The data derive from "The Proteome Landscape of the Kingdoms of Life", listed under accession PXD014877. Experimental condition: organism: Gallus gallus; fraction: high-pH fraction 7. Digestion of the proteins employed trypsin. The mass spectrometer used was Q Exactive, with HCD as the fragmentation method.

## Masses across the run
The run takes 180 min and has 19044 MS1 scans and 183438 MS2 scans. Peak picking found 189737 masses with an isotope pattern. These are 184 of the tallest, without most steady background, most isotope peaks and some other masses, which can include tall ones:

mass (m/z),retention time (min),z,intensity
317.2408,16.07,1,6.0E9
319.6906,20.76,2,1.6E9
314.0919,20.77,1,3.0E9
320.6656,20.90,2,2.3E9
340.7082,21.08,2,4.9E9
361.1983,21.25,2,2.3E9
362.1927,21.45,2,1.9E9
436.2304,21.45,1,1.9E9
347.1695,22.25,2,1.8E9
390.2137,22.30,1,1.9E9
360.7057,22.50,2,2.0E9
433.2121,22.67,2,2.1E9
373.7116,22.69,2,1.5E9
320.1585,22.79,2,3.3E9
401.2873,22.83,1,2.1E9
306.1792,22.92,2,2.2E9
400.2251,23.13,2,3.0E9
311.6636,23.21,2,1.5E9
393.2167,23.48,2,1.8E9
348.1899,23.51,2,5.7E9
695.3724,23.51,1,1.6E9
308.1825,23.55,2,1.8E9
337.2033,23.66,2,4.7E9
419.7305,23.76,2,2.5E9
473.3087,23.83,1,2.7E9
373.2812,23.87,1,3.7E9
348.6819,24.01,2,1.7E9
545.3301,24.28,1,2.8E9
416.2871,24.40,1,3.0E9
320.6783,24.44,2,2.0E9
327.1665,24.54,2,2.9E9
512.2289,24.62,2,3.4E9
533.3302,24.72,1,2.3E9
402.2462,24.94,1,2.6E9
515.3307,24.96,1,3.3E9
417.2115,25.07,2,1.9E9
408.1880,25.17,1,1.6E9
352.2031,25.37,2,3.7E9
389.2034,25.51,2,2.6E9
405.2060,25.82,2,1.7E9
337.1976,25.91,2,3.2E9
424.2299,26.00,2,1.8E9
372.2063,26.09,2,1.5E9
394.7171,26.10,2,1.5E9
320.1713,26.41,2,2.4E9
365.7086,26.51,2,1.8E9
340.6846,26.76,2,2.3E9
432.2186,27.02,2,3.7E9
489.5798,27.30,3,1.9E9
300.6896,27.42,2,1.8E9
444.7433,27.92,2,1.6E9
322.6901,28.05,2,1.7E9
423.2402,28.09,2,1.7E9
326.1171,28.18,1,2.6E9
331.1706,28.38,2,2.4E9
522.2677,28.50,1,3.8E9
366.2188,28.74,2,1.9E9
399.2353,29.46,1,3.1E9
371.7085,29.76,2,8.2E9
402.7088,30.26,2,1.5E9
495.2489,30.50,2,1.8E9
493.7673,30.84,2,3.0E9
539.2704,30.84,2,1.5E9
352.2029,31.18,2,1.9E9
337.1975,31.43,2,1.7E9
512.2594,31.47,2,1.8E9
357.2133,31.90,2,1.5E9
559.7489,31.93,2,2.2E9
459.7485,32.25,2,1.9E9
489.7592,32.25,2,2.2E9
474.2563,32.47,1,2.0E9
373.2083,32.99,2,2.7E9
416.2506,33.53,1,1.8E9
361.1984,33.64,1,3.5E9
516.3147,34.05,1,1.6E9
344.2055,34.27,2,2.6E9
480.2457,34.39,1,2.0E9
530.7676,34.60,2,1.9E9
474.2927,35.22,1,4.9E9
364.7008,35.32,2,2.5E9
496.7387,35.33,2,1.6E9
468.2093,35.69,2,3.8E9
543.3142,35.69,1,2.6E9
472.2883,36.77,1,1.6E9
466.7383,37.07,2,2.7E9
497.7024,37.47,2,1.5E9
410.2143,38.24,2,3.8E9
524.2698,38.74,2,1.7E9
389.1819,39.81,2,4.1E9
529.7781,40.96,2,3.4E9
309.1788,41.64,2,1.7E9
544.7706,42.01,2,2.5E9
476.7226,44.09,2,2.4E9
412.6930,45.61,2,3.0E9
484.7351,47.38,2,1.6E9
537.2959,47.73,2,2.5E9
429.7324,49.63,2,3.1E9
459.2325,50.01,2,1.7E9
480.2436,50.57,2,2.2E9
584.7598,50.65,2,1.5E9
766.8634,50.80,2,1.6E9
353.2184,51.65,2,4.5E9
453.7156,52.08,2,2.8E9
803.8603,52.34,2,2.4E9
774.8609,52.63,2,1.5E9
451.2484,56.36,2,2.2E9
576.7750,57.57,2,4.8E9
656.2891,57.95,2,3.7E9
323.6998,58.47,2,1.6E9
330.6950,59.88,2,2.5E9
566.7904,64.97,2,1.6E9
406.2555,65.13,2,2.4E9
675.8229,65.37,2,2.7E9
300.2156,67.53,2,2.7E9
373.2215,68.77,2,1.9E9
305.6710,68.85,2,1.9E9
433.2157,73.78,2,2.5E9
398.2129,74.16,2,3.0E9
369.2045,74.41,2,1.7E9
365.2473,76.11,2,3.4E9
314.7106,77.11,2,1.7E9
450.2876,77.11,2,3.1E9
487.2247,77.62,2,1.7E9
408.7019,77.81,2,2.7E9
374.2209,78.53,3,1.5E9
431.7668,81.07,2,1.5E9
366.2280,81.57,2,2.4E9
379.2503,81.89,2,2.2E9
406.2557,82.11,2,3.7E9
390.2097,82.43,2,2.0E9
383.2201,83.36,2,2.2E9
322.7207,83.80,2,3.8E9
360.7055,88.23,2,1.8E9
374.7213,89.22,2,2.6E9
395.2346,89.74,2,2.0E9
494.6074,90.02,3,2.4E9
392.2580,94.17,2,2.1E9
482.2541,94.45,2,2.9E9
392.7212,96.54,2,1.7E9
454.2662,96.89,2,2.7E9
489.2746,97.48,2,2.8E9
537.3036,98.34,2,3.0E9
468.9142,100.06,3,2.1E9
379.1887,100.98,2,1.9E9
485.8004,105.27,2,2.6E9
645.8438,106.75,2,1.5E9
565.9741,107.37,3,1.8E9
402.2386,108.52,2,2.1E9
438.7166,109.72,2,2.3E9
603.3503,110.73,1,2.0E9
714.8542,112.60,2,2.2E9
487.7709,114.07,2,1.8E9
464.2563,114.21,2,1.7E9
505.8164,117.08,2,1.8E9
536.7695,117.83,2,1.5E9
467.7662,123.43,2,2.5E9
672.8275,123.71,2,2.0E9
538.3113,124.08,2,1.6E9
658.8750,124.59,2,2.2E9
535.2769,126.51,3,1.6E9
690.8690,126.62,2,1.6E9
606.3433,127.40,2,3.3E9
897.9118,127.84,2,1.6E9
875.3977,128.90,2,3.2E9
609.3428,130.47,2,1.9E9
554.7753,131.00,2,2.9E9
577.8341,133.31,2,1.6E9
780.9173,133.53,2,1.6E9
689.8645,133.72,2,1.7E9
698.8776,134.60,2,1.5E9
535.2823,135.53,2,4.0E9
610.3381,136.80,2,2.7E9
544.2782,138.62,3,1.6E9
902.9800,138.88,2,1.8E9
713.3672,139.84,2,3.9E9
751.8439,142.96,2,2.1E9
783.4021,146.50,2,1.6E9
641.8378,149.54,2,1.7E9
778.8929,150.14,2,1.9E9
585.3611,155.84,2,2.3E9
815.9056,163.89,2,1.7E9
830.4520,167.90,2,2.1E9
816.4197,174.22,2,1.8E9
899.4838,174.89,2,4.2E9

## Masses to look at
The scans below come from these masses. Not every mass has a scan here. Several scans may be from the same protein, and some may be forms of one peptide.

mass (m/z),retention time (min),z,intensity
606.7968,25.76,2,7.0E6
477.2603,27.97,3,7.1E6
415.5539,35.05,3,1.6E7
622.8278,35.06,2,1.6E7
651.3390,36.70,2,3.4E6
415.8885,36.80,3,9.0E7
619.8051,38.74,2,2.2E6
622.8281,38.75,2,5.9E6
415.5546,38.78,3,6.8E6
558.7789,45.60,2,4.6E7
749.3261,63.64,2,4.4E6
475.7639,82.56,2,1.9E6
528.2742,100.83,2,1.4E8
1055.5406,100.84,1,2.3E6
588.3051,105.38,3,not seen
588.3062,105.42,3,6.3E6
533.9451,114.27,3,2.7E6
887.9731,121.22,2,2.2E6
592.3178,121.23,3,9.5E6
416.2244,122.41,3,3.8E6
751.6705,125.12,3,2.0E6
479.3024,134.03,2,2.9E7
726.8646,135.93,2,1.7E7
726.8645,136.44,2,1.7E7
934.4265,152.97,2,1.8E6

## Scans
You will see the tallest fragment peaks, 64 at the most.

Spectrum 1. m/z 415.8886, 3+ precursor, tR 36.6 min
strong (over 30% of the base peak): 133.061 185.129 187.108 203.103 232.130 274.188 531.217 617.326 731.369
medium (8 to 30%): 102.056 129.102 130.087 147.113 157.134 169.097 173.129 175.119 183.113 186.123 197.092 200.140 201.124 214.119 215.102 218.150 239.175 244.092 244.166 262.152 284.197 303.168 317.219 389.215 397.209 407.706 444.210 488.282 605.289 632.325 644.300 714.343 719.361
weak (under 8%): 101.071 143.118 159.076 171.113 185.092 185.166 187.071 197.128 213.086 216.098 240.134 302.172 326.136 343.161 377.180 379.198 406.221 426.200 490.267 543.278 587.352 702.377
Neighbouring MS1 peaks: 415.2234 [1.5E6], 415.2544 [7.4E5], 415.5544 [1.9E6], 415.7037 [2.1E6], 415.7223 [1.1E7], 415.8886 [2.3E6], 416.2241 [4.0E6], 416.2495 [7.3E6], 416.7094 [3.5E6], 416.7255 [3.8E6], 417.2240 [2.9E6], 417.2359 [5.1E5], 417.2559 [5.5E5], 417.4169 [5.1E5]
Annotated peaks: 147.113 y1, 218.150 y2, 317.219 y3, 587.352 y6, 702.377 y7, 186.123 b2, 444.210 b4, 543.278 b5, 129.102 y1-H2O, 130.087 y1-NH3, 200.140 y2-H2O, 201.124 y2-NH3, 169.097 b2-NH3, 426.200 b4-H2O, 102.056 immonium E
Shortlist:
1) KGEEVDGNVVAK isolated at M+1 90%
Protein: Poly [ADP-ribose] polymerase 1 (PARP1, P26446)

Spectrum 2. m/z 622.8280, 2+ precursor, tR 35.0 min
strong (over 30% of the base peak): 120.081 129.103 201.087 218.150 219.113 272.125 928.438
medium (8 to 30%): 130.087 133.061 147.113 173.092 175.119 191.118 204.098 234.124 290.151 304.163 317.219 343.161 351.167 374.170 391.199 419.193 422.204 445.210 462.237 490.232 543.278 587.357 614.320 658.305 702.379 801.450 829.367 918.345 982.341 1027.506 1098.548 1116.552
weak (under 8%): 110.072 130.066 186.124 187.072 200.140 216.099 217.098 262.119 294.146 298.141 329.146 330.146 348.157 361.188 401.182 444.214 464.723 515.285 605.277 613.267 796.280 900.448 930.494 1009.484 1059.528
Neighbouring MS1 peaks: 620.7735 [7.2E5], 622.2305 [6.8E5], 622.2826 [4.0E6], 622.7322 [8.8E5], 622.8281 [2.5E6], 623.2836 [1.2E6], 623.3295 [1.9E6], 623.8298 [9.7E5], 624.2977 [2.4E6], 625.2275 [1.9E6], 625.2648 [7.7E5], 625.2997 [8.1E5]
Annotated peaks: 147.113 y1, 218.150 y2, 317.219 y3, 587.357 y6, 702.379 y7, 801.450 y8, 930.494 y9, 1059.528 y10, 1116.552 y11, 186.124 b2, 444.214 b4, 543.278 b5, 658.305 b6, 829.367 b8, 928.438 b9, 464.723 b9++, 1027.506 b10, 1098.548 b11, 129.103 y1-H2O, 130.087 y1-NH3, 200.140 y2-H2O, 298.141 b3-NH3, 515.285 a5, 900.448 a9, 614.320 p-NH3++, 272.125 internal-VDG
Shortlist:
1) KGEEVDGNVVAK 99%
Protein: Poly [ADP-ribose] polymerase 1 (PARP1, P26446)

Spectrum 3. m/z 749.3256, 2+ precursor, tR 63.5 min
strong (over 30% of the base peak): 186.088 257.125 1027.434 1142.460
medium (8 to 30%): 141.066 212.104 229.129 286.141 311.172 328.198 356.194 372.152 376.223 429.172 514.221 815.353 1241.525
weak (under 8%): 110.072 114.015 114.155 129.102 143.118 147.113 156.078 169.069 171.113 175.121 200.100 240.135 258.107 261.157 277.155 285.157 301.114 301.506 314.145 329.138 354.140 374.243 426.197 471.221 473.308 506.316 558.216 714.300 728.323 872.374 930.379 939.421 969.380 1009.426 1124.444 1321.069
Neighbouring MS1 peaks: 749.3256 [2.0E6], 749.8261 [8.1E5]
Annotated peaks: 156.078 y1, 314.145 y3, 429.172 y4, 558.216 y5, 728.323 y7, 815.353 y8, 930.379 y9, 1027.434 y10, 514.221 y10++, 1142.460 y11, 1241.525 y12, 186.088 b3, 257.125 b4, 356.194 b5, 471.221 b6, 1009.426 y10-H2O, 1124.444 y11-H2O, 229.129 a4, 328.198 a5, 143.118 internal-AV-CO, 171.113 internal-AV, 286.141 internal-AVD, 110.072 immonium H
Shortlist:
1) GGAAVDPDSGLEDSAH 99%
Protein: Poly [ADP-ribose] polymerase 1 (PARP1, P26446)

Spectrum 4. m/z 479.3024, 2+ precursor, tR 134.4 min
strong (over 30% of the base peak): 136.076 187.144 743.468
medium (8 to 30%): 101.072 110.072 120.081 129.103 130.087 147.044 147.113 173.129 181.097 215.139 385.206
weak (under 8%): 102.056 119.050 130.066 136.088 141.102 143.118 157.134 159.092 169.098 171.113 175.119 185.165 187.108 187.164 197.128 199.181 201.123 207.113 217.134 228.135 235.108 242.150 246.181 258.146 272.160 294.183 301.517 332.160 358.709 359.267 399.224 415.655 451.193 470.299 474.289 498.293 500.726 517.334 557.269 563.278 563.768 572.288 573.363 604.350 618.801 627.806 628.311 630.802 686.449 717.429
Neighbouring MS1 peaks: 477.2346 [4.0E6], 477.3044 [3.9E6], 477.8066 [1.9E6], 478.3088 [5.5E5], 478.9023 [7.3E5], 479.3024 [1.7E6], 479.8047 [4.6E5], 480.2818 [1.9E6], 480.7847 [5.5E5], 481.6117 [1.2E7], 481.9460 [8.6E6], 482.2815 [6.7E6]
Annotated peaks: 147.113 y1, 246.181 y2, 359.267 y3, 474.289 y4, 573.363 y5, 686.449 y6, 743.468 y7, 215.139 b2, 272.160 b3, 129.103 y1-H2O, 130.087 y1-NH3, 197.128 b2-H2O, 187.144 a2, 470.299 p-H2O++
Shortlist:
1) TLGLVDIVK 99%
Protein: Poly [ADP-ribose] polymerase 1 (PARP1, P26446)

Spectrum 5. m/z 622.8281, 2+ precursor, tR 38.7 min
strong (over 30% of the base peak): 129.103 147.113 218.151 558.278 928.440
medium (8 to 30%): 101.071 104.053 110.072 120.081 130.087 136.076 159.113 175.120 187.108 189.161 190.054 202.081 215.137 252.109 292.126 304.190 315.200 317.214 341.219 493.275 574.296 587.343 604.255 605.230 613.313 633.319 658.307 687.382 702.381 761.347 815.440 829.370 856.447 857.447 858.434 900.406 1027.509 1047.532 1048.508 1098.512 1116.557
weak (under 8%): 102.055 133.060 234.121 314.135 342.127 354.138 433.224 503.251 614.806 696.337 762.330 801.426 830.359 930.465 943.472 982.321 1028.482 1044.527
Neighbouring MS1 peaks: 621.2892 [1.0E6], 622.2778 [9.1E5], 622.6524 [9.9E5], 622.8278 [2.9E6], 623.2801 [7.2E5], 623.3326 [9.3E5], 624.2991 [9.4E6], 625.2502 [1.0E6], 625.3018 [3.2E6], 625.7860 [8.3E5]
Same precursor as scan 2, but 4 min later. The peaks in common include scan 2's b6, b8, b9, b10, y1, y2, y7 and y11.
Annotated peaks: 147.113 y1, 218.151 y2, 702.381 y7, 1116.557 y11, 658.307 b6, 829.370 b8, 928.440 b9, 1027.509 b10, 129.103 y1-H2O, 130.087 y1-NH3, 102.055 immonium E
Shortlist:
1) KGEEVDGNVVAK 99%
Protein: Poly [ADP-ribose] polymerase 1 (PARP1, P26446)

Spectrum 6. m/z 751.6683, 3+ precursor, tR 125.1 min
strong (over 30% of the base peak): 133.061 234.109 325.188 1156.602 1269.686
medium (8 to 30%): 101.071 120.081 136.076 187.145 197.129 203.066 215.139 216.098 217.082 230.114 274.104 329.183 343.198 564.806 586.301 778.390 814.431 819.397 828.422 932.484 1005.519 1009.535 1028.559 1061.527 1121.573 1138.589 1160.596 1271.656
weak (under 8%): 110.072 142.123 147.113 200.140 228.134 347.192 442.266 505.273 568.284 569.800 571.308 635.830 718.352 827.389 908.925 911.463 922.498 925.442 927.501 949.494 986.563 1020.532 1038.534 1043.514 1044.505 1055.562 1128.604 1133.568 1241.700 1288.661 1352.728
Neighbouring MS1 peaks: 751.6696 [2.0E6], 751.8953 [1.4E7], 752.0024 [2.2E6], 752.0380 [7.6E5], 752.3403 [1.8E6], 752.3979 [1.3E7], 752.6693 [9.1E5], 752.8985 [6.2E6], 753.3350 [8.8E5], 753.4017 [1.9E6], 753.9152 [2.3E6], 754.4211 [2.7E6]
Annotated peaks: 147.113 y1, 949.494 y7, 1020.532 y8, 1121.573 y9, 827.389 y14++, 908.925 y15++, 203.066 b2, 274.104 b3, 200.140 y2-H2O, 136.076 immonium Y
Shortlist:
1) SDAYYC[+57.0215]SGDITAWTK[+57.0215]C[+57.0215]VAK 35%
Protein: Poly [ADP-ribose] polymerase 1 (PARP1, P26446), if the peptide is right

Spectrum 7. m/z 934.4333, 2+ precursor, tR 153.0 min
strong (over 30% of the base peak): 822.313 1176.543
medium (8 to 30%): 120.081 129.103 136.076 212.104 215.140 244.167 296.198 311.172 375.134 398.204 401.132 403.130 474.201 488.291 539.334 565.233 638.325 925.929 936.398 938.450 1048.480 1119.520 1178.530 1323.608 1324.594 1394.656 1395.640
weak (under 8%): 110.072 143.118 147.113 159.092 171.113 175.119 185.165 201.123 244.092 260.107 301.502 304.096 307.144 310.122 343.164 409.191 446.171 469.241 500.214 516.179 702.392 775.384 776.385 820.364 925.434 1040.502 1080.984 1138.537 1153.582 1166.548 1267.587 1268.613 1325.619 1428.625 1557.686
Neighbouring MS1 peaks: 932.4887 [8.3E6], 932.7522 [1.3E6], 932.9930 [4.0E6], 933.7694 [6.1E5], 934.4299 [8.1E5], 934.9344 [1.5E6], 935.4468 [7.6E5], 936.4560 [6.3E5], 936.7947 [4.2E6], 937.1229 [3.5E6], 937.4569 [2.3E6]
Annotated peaks: 147.113 y1, 307.144 y2, 565.233 y4, 822.313 y6, 1048.480 y8, 1119.520 y9, 1176.543 y10, 1323.608 y11, 1394.656 y12, 171.113 b2, 343.164 b4, 474.201 b5, 820.364 b9, 129.103 y1-H2O, 143.118 a2, 244.092 internal-ADG, 260.107 internal-GMA, 304.096 internal-DGM, 375.134 internal-ADGM, 516.179 internal-PC[+57.0215]EE, 120.081 immonium F
Shortlist:
1) VADGMAFGALLPC[+57.0215]EEC[+57.0215]K 90%
Protein: Poly [ADP-ribose] polymerase 1 (PARP1, P26446)

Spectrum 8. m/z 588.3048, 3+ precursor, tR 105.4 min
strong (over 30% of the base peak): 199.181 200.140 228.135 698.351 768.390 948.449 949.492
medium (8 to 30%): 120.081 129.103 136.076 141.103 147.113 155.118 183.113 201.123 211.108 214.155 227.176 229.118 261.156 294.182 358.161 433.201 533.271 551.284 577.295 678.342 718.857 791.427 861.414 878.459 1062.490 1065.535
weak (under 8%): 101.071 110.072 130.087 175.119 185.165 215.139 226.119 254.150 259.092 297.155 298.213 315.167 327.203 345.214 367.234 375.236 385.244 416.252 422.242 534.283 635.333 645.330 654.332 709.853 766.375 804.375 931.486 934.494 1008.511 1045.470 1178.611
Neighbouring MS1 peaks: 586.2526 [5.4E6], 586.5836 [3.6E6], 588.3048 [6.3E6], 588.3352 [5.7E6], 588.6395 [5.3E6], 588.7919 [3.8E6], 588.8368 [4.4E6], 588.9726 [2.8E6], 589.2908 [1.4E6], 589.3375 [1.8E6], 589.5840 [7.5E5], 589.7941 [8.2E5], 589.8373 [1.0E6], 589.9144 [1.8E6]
Annotated peaks: 147.113 y1, 261.156 y2, 534.283 y5, 635.333 y6, 766.375 y7, 1008.511 y9, 1065.535 y10, 533.271 y10++, 1178.611 y11, 654.332 y12++, 718.857 y13++, 768.390 y14++, 228.135 b2, 327.203 b3, 129.103 y1-H2O, 130.087 y1-NH3, 315.167 y3-NH3, 645.330 y12-H2O++, 709.853 y13-H2O++, 211.108 b2-NH3, 200.140 a2, 358.161 internal-VEE
Shortlist:
1) NIVEELGGK[+57.0215]MTTTANK 75%
Protein: Poly [ADP-ribose] polymerase 1 (PARP1, P26446), if the peptide is right

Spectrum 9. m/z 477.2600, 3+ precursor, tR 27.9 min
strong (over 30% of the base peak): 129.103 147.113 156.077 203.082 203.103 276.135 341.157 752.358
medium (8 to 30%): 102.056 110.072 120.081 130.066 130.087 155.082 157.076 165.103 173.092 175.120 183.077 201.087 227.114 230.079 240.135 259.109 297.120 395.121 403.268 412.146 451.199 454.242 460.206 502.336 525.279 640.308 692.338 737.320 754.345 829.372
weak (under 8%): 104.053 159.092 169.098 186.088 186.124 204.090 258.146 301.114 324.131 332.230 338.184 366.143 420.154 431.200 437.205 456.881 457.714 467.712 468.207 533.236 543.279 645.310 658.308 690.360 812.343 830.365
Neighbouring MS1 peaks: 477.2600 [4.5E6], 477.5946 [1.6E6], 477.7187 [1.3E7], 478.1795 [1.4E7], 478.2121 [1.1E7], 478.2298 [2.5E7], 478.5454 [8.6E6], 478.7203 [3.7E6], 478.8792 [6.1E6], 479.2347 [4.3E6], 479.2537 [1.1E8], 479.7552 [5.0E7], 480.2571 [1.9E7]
Relative to scan 5, this peptide measures about 185.12 Da heavier. The peaks in common include that scan's b6, b8 and y1. Moved by the same mass: scan 5's y2 to 403.268 (y3 here).
Annotated peaks: 147.113 y1, 332.230 y2, 403.268 y3, 502.336 y4, 186.124 b2, 543.279 b5, 658.308 b6, 829.372 b8, 129.103 y1-H2O, 130.087 y1-NH3, 169.098 b2-NH3, 812.343 b8-NH3, 102.056 immonium E
Shortlist:
1) KGEEVDGNVVAK[+57.0215]K 90%
Protein: Poly [ADP-ribose] polymerase 1 (PARP1, P26446)

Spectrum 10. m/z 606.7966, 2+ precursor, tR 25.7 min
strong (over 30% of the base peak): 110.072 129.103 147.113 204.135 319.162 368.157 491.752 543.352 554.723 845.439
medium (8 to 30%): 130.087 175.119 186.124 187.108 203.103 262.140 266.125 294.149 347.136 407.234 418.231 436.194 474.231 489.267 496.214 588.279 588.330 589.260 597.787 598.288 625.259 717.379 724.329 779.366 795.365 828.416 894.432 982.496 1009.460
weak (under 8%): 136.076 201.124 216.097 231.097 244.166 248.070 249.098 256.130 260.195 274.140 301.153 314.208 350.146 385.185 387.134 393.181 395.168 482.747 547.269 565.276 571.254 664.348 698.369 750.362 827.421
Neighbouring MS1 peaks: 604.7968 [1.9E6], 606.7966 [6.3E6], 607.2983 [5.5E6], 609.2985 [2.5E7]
Annotated peaks: 147.113 y1, 204.135 y2, 319.162 y3, 418.231 y4, 489.267 y5, 588.330 y6, 717.379 y7, 845.439 y8, 982.496 y9, 491.752 y9++, 231.097 b2, 368.157 b3, 496.214 b4, 625.259 b5, 724.329 b6, 795.365 b7, 894.432 b8, 1009.460 b9, 129.103 y1-H2O, 130.087 y1-NH3, 186.124 y2-H2O, 187.108 y2-NH3, 301.153 y3-H2O, 827.421 y8-H2O, 828.416 y8-NH3, 482.747 y9-H2O++, 547.269 y10-H2O++, 350.146 b3-H2O, 203.103 a2, 597.787 p-H2O++, 598.288 p-NH3++, 266.125 internal-HQ, 395.168 internal-EHQ, 110.072 immonium H
Shortlist:
1) TEHQEVAVDGK 99%
Protein: Poly [ADP-ribose] polymerase 1 (PARP1, P26446)

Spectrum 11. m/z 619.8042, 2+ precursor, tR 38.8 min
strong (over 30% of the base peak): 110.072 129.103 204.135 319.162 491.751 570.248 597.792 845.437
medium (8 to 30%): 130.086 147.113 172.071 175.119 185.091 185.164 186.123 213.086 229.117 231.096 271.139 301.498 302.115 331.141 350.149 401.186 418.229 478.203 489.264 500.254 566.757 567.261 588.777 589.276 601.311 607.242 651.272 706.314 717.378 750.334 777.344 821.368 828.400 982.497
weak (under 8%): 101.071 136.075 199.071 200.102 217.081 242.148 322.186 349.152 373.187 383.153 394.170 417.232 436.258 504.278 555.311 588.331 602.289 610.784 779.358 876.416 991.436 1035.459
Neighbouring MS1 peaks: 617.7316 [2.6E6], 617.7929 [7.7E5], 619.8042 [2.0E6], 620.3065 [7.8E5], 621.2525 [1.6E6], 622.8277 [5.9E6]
Against scan 10, this peptide measures about 26.02 Da heavier. Recurring here: scan 10's y3, y4, y5, y6, y7, y8, y9 and y9++. Moved by the same mass: that scan's b3 to 394.170, b5 to 651.272, b6 to 750.334, b7 to 821.368.
Annotated peaks: 147.113 y1, 204.135 y2, 319.162 y3, 418.229 y4, 489.264 y5, 588.331 y6, 717.378 y7, 845.437 y8, 982.497 y9, 491.751 y9++, 394.170 b3, 651.272 b5, 750.334 b6, 821.368 b7, 129.103 y1-H2O, 130.086 y1-NH3, 186.123 y2-H2O, 828.400 y8-NH3, 229.117 a2, 101.071 immonium Q, 110.072 immonium H
Shortlist:
1) [+26.0157]-TEHQEVAVDGK 80%
Protein: Poly [ADP-ribose] polymerase 1 (PARP1, P26446), if the peptide is right

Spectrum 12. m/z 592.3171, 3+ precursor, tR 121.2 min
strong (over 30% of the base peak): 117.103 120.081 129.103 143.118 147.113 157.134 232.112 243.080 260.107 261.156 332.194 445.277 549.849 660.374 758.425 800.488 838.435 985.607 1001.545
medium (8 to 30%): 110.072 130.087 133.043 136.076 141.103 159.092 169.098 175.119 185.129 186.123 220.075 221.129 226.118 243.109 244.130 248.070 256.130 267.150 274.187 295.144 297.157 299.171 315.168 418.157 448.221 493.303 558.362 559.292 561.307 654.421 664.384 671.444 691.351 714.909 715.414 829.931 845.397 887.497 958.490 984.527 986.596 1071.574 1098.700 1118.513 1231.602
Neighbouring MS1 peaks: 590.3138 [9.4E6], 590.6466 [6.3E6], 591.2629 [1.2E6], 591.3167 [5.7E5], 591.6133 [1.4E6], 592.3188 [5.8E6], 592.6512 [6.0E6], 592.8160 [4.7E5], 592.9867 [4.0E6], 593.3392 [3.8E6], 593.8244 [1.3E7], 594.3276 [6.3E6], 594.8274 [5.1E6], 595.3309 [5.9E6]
Annotated peaks: 147.113 y1, 261.156 y2, 332.194 y3, 445.277 y4, 558.362 y5, 671.444 y6, 800.488 y7, 985.607 y8, 493.303 y8++, 1098.700 y9, 549.849 y9++, 664.384 y11++, 714.909 y12++, 758.425 y13++, 838.435 y14++, 559.292 y14+++, 260.107 b2, 129.103 y1-H2O, 130.087 y1-NH3, 244.130 y2-NH3, 315.168 y3-NH3, 654.421 y6-NH3, 829.931 y14-NH3++, 232.112 a2, 157.134 internal-IA-CO, 185.129 internal-IA, 220.075 internal-C[+57.0215]S-CO, 248.070 internal-C[+57.0215]S, 299.171 internal-IAN, 418.157 internal-STND, 133.043 immonium C(cam), 715.414 y12++ isotope
Shortlist:
1) VC[+57.0215]STNDLK[+57.0215]ELLIANK 90%
Protein: Poly [ADP-ribose] polymerase 1 (PARP1, P26446)

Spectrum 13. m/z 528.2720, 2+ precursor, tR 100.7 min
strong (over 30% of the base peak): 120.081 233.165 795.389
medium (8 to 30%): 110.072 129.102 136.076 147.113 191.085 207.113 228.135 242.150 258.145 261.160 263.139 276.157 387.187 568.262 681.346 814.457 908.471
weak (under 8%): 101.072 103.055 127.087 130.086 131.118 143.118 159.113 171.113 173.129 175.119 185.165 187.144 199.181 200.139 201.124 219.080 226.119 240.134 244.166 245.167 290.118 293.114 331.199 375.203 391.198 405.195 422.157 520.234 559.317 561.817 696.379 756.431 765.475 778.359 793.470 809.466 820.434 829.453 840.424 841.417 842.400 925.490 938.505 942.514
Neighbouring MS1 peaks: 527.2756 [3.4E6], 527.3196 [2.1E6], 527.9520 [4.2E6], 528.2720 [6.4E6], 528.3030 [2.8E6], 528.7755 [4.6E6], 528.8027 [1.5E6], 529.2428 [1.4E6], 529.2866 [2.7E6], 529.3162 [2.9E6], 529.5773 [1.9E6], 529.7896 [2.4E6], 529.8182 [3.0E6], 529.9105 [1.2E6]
Annotated peaks: 147.113 y1, 276.157 y2, 405.195 y3, 568.262 y4, 681.346 y5, 795.389 y6, 908.471 y7, 261.160 b2, 375.203 b3, 129.102 y1-H2O, 130.086 y1-NH3, 258.145 y2-H2O, 387.187 y3-H2O, 778.359 y6-NH3, 233.165 a2, 200.139 internal-LN-CO, 228.135 internal-LN, 293.114 internal-YE, 391.198 internal-NLY, 422.157 internal-YEE, 120.081 immonium F, 136.076 immonium Y
Shortlist:
1) FLNLYEEK 99%
Protein: Poly [ADP-ribose] polymerase 1 (PARP1, P26446)

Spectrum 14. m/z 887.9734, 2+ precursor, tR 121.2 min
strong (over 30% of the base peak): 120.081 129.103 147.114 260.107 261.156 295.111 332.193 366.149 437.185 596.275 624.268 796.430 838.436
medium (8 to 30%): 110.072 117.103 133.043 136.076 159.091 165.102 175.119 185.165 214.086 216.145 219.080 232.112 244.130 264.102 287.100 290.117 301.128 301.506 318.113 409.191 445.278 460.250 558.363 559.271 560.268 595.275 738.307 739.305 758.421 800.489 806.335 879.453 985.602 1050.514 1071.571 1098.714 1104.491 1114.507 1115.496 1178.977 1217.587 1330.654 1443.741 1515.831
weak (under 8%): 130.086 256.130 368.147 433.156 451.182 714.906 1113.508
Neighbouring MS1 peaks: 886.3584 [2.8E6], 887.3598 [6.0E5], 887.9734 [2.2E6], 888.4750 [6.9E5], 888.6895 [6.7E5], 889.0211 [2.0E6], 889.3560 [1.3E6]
Same neutral mass as scan 12, in a different charge state and at about the same time. Recurring here: scan 12's y3, y4, y5, y7, y8, y12++, y13++ and y14++.
Annotated peaks: 147.114 y1, 261.156 y2, 332.193 y3, 445.278 y4, 558.363 y5, 800.489 y7, 985.602 y8, 714.906 y12++, 1515.831 y13, 758.421 y13++, 838.436 y14++, 260.107 b2, 1104.491 b9, 1217.587 b10, 1330.654 b11, 1443.741 b12, 129.103 y1-H2O, 130.086 y1-NH3, 244.130 y2-NH3, 232.112 a2, 879.453 p-NH3++, 133.043 immonium C(cam)
Shortlist:
1) VC[+57.0215]STNDLK[+57.0215]ELLIANK 75%
Protein: Poly [ADP-ribose] polymerase 1 (PARP1, P26446), if the peptide is right

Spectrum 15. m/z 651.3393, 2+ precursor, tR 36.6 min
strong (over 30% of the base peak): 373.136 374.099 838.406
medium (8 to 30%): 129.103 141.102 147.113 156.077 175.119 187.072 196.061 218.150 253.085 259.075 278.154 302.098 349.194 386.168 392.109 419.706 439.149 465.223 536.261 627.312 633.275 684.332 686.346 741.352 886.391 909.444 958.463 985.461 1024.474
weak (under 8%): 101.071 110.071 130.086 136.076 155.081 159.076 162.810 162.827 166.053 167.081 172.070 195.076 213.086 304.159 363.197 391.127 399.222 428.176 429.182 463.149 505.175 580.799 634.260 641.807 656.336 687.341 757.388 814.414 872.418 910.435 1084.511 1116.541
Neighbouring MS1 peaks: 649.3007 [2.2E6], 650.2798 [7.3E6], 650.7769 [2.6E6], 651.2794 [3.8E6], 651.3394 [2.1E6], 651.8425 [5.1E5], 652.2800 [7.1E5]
Annotated peaks: 147.113 y1, 218.150 y2, 1116.541 y11, 886.391 b8, 985.461 b9, 129.103 y1-H2O, 130.086 y1-NH3
Shortlist:
1) K[+57.0215]GEEVDGNVVAK 20%
2) KGE[+57.0215]EVDGNVVAK 5%
3) KGEE[+57.0215]VDGNVVAK 5%
Protein: Poly [ADP-ribose] polymerase 1 (PARP1, P26446), if the peptide is right

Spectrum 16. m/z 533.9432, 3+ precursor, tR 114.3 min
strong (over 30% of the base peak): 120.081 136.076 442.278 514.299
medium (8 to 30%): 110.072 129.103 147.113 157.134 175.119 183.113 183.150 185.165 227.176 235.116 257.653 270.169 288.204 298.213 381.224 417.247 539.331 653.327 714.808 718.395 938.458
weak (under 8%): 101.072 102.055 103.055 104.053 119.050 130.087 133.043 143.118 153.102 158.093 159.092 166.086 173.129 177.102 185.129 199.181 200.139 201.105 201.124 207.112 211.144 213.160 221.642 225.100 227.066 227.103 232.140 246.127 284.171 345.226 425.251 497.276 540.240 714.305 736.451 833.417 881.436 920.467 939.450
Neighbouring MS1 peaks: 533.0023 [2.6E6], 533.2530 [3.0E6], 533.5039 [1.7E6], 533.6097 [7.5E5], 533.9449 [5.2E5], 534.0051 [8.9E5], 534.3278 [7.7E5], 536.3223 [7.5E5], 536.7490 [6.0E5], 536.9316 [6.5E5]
Annotated peaks: 175.119 y1, 288.204 y2, 417.247 y3, 514.299 y4, 257.653 y4++, 718.395 y6, 833.417 y7, 213.160 b2, 653.327 b6, 881.436 b8, 938.458 b9, 158.093 y1-NH3, 497.276 y4-NH3, 185.165 a2, 102.055 immonium E, 110.072 immonium H, 120.081 immonium F
Shortlist:
1) IVSHTDIDGFPELR isolated at M+1 99%
Protein: Poly [ADP-ribose] polymerase 1 (PARP1, P26446)

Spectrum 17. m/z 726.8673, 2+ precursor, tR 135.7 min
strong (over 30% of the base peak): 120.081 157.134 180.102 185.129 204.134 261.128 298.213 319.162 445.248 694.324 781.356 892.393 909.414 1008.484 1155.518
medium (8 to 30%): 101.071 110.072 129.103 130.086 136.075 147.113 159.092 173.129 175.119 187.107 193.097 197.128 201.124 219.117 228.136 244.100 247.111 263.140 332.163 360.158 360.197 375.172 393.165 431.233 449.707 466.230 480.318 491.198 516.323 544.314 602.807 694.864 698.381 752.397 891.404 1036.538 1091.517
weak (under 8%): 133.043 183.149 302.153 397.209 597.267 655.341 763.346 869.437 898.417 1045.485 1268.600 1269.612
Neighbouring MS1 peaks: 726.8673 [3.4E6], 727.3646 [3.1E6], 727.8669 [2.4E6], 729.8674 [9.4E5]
Annotated peaks: 147.113 y1, 204.134 y2, 319.162 y3, 466.230 y4, 597.267 y5, 694.324 y6, 781.356 y7, 909.414 y8, 1008.484 y9, 1155.518 y10, 1268.600 y11, 185.129 b2, 298.213 b3, 445.248 b4, 544.314 b5, 129.103 y1-H2O, 130.086 y1-NH3, 187.107 y2-NH3, 763.346 y7-H2O, 891.404 y8-H2O, 892.393 y8-NH3, 1091.517 y10-CH4SO, 480.318 b5-CH4SO, 157.134 a2, 516.323 a5, 694.864 p-CH4SO++, 219.117 internal-M[+15.9949]V-CO, 228.136 internal-VQ, 247.111 internal-M[+15.9949]V, 261.128 internal-LM[+15.9949], 332.163 internal-ALM[+15.9949], 360.197 internal-LM[+15.9949]V, 375.172 internal-M[+15.9949]VQ, 431.233 internal-ALM[+15.9949]V, 491.198 internal-PMFD, 101.071 immonium Q, 120.081 immonium F, 1269.612 y11 isotope
Shortlist:
1) LALM[+15.9949]VQSPMFDGK 99%
Protein: Poly [ADP-ribose] polymerase 1 (PARP1, P26446)

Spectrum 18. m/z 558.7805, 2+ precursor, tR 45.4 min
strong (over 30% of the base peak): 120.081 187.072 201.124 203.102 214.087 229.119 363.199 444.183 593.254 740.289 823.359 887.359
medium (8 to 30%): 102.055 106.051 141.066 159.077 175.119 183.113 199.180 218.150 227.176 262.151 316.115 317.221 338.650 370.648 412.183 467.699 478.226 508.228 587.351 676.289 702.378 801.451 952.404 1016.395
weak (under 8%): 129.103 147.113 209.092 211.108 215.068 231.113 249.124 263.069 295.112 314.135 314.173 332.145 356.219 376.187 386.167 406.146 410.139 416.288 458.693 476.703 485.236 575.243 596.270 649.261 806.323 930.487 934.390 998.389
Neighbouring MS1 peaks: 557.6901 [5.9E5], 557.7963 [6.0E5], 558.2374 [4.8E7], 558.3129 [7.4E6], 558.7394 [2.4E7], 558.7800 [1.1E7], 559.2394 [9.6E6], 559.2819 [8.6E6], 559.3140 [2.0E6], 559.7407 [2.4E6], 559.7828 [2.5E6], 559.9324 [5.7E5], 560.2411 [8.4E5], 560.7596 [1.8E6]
Against scan 2, this peptide measures about 128.10 Da lighter. Shared peaks include that scan's y1, y2, y3, y6, y7, y8 and y9. Moved by the same mass: that scan's b4 to 316.115 (b3 here).
Annotated peaks: 147.113 y1, 218.150 y2, 317.221 y3, 416.288 y4, 587.351 y6, 702.378 y7, 801.451 y8, 930.487 y9, 187.072 b2, 316.115 b3, 129.103 y1-H2O, 201.124 y2-NH3, 159.077 a2, 386.167 internal-VDGN, 102.055 immonium E
Shortlist:
1) GEEVDGNVVAK 99%
Protein: Poly [ADP-ribose] polymerase 1 (PARP1, P26446)
Probable second peptide in the scan: VEFM[+15.9949]DDTSR/2 at m/z 558.24, with 175.119 y1, 229.119 b2, 262.151 y2, 363.199 y3, 376.187 b3, 478.226 y4, 593.254 y5, 740.289 y6, 887.359 y7, 1016.395 y8

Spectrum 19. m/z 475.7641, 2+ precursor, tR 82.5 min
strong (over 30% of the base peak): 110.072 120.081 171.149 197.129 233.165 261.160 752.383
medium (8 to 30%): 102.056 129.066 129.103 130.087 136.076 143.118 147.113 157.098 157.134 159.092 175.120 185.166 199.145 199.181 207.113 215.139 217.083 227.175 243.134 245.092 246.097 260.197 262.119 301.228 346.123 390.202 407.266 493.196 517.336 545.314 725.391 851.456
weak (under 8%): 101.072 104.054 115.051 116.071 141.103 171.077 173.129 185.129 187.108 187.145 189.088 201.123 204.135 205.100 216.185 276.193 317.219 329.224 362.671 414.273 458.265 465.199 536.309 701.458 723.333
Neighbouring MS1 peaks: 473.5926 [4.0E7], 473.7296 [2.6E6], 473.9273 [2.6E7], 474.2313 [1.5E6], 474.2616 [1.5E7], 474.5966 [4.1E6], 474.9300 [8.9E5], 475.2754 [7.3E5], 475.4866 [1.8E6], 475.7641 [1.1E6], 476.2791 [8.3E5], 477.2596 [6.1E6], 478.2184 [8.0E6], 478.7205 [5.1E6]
Annotated peaks: 147.113 y1, 260.197 y2, 407.266 y3, 536.309 y4, 752.383 y6, 851.456 y7, 199.145 b2, 129.103 y1-H2O, 130.087 y1-NH3, 171.149 a2, 346.123 internal-SEE, 390.202 internal-EFL, 493.196 internal-SEEF, 102.056 immonium E, 120.081 immonium F
Shortlist:
1) VVSEEFLK 99%
Protein: Poly [ADP-ribose] polymerase 1 (PARP1, P26446)

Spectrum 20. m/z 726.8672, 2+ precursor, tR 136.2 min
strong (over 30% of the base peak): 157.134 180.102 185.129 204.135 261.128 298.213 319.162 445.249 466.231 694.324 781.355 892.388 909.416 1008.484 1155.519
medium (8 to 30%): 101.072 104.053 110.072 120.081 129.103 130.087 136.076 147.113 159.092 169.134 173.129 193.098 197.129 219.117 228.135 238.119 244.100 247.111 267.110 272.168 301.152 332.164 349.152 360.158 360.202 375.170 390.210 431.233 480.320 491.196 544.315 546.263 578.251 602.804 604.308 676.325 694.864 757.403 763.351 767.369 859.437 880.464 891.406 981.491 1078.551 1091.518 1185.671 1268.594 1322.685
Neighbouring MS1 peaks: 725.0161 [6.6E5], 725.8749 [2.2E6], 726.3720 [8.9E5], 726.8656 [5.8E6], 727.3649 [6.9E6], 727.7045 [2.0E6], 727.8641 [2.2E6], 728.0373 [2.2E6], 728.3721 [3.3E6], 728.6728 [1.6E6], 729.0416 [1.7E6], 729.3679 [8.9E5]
Same precursor as scan 17. Shared peaks include scan 17's y3, y4, y6, y7, y8, y9, y10 and y11.
Annotated peaks: 147.113 y1, 204.135 y2, 319.162 y3, 466.231 y4, 694.324 y6, 781.355 y7, 909.416 y8, 1008.484 y9, 1155.519 y10, 1268.594 y11, 185.129 b2, 298.213 b3, 445.249 b4, 544.315 b5, 129.103 y1-H2O, 130.087 y1-NH3, 301.152 y3-H2O, 763.351 y7-H2O, 891.406 y8-H2O, 892.388 y8-NH3, 1091.518 y10-CH4SO, 480.320 b5-CH4SO, 157.134 a2, 694.864 p-CH4SO++, 219.117 internal-M[+15.9949]V-CO, 228.135 internal-VQ, 247.111 internal-M[+15.9949]V, 261.128 internal-LM[+15.9949], 332.164 internal-ALM[+15.9949], 375.170 internal-M[+15.9949]VQ, 431.233 internal-ALM[+15.9949]V, 491.196 internal-PMFD, 101.072 immonium Q, 104.053 immonium M, 120.081 immonium F
Shortlist:
1) LALM[+15.9949]VQSPMFDGK 99%
Protein: Poly [ADP-ribose] polymerase 1 (PARP1, P26446)

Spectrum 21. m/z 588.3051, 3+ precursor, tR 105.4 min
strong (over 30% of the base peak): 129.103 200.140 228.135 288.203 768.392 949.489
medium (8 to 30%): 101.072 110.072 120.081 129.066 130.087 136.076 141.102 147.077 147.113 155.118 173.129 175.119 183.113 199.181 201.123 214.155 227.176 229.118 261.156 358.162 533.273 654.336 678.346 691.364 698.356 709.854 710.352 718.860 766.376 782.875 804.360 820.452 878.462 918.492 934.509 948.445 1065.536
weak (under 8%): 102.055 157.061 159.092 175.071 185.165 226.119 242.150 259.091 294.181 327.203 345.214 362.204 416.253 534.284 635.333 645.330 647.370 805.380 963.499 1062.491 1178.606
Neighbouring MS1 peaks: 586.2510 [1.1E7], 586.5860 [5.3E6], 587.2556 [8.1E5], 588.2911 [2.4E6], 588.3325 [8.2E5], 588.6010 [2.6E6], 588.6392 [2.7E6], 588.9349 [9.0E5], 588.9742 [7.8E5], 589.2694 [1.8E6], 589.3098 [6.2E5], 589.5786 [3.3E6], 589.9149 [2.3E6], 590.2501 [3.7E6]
Annotated peaks: 147.113 y1, 261.156 y2, 534.284 y5, 635.333 y6, 766.376 y7, 1065.536 y10, 533.273 y10++, 654.336 y12++, 718.860 y13++, 768.392 y14++, 228.135 b2, 327.203 b3, 129.103 y1-H2O, 130.087 y1-NH3, 645.330 y12-H2O++, 709.854 y13-H2O++, 200.140 a2, 358.162 internal-VEE, 102.055 immonium E, 710.352 y13-H2O++ isotope
Shortlist:
1) NIVEELGGK[+57.0215]MTTTANK 70%
Protein: Poly [ADP-ribose] polymerase 1 (PARP1, P26446), if the peptide is right

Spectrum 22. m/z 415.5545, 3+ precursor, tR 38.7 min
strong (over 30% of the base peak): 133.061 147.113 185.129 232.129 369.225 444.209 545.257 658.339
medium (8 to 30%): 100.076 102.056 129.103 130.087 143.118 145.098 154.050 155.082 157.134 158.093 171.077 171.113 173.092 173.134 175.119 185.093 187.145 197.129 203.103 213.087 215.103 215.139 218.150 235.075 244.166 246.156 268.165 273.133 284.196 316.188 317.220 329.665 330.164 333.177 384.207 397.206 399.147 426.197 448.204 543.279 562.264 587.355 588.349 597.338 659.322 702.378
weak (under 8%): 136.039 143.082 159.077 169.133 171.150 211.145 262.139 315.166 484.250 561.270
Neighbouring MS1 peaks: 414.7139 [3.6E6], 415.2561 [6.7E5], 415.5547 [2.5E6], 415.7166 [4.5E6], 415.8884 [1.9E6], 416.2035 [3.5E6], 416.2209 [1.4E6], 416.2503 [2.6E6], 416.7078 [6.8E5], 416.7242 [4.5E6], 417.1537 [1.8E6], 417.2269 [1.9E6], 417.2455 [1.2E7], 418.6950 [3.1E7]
Same neutral mass as scan 5, in a different charge state and at about the same time. Shared peaks include scan 5's y1, y2 and y7.
Annotated peaks: 147.113 y1, 218.150 y2, 317.220 y3, 587.355 y6, 702.378 y7, 315.166 b3, 444.209 b4, 543.279 b5, 129.103 y1-H2O, 130.087 y1-NH3, 426.197 b4-H2O, 102.056 immonium E
Shortlist:
1) KGEEVDGNVVAK 99%
Protein: Poly [ADP-ribose] polymerase 1 (PARP1, P26446)

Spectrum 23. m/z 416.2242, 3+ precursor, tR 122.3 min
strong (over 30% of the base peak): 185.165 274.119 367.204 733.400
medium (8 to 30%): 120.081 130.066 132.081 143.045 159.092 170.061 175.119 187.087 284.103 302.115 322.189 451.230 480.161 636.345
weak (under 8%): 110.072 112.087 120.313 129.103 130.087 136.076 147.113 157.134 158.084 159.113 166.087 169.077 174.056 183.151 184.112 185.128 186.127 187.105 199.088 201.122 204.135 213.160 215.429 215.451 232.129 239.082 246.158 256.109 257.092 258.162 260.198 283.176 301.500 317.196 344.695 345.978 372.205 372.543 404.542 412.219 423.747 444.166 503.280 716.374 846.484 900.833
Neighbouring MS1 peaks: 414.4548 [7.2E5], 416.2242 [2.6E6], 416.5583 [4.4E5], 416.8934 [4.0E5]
Annotated peaks: 175.119 y1, 322.189 y2, 451.230 y3, 636.345 y4, 733.400 y5, 367.204 y5++, 846.484 y6, 423.747 y6++, 302.115 b2, 716.374 y5-NH3, 284.103 b2-H2O, 274.119 a2, 185.165 internal-VI-CO, 213.160 internal-VI, 283.176 internal-PK[+57.0215], 412.219 internal-PK[+57.0215]E, 112.087 immonium R-NH3, 120.081 immonium F, 159.092 immonium W
Shortlist:
1) DWVIPK[+57.0215]EFR 75%
Protein: Poly [ADP-ribose] polymerase 1 (PARP1, P26446), if the peptide is right

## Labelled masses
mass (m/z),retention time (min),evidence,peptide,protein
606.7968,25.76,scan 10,TEHQEVAVDGK,PARP1
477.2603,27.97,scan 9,KGEEVDGNVVAK[+57.0215]K,PARP1
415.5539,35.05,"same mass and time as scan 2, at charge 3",KGEEVDGNVVAK,PARP1
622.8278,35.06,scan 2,KGEEVDGNVVAK,PARP1
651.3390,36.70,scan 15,K[+57.0215]GEEVDGNVVAK (only a guess),"PARP1, if the peptide is right"
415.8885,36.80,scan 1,KGEEVDGNVVAK isolated at M+1,PARP1
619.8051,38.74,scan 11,[+26.0157]-TEHQEVAVDGK (uncertain),"PARP1, if the peptide is right"
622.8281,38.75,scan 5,KGEEVDGNVVAK,PARP1
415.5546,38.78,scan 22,KGEEVDGNVVAK,PARP1
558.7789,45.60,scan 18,GEEVDGNVVAK,PARP1
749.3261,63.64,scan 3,GGAAVDPDSGLEDSAH,PARP1
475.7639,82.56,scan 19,VVSEEFLK,PARP1
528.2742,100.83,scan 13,FLNLYEEK,PARP1
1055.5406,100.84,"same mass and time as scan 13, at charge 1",FLNLYEEK,PARP1
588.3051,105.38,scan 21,NIVEELGGK[+57.0215]MTTTANK (uncertain),"PARP1, if the peptide is right"
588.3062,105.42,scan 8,NIVEELGGK[+57.0215]MTTTANK (uncertain),"PARP1, if the peptide is right"
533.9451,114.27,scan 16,IVSHTDIDGFPELR isolated at M+1,PARP1
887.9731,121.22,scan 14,VC[+57.0215]STNDLK[+57.0215]ELLIANK (uncertain),"PARP1, if the peptide is right"
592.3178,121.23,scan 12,VC[+57.0215]STNDLK[+57.0215]ELLIANK,PARP1
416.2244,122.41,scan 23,DWVIPK[+57.0215]EFR (uncertain),"PARP1, if the peptide is right"
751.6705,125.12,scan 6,SDAYYC[+57.0215]SGDITAWTK[+57.0215]C[+57.0215]VAK (only a guess),"PARP1, if the peptide is right"
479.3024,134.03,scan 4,TLGLVDIVK,PARP1
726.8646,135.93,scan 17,LALM[+15.9949]VQSPMFDGK,PARP1
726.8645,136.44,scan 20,LALM[+15.9949]VQSPMFDGK,PARP1
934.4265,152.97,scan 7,VADGMAFGALLPC[+57.0215]EEC[+57.0215]K,PARP1

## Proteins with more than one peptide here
- Scans 1, 2, 3, 4, 5, 7, 9, 10, 12, 13, 16, 17, 18, 19, 20 and 22: 12 peptides of Poly [ADP-ribose] polymerase 1 (PARP1, P26446). These scans cover residues 35-47, 63-76, 209-221, 254-268, 282-298, 450-457, 484-494, 526-541, 553-561 and 611-618 of its 1011 residues. Scans 6, 8, 11, 14, 15, 21 and 23 may belong here too.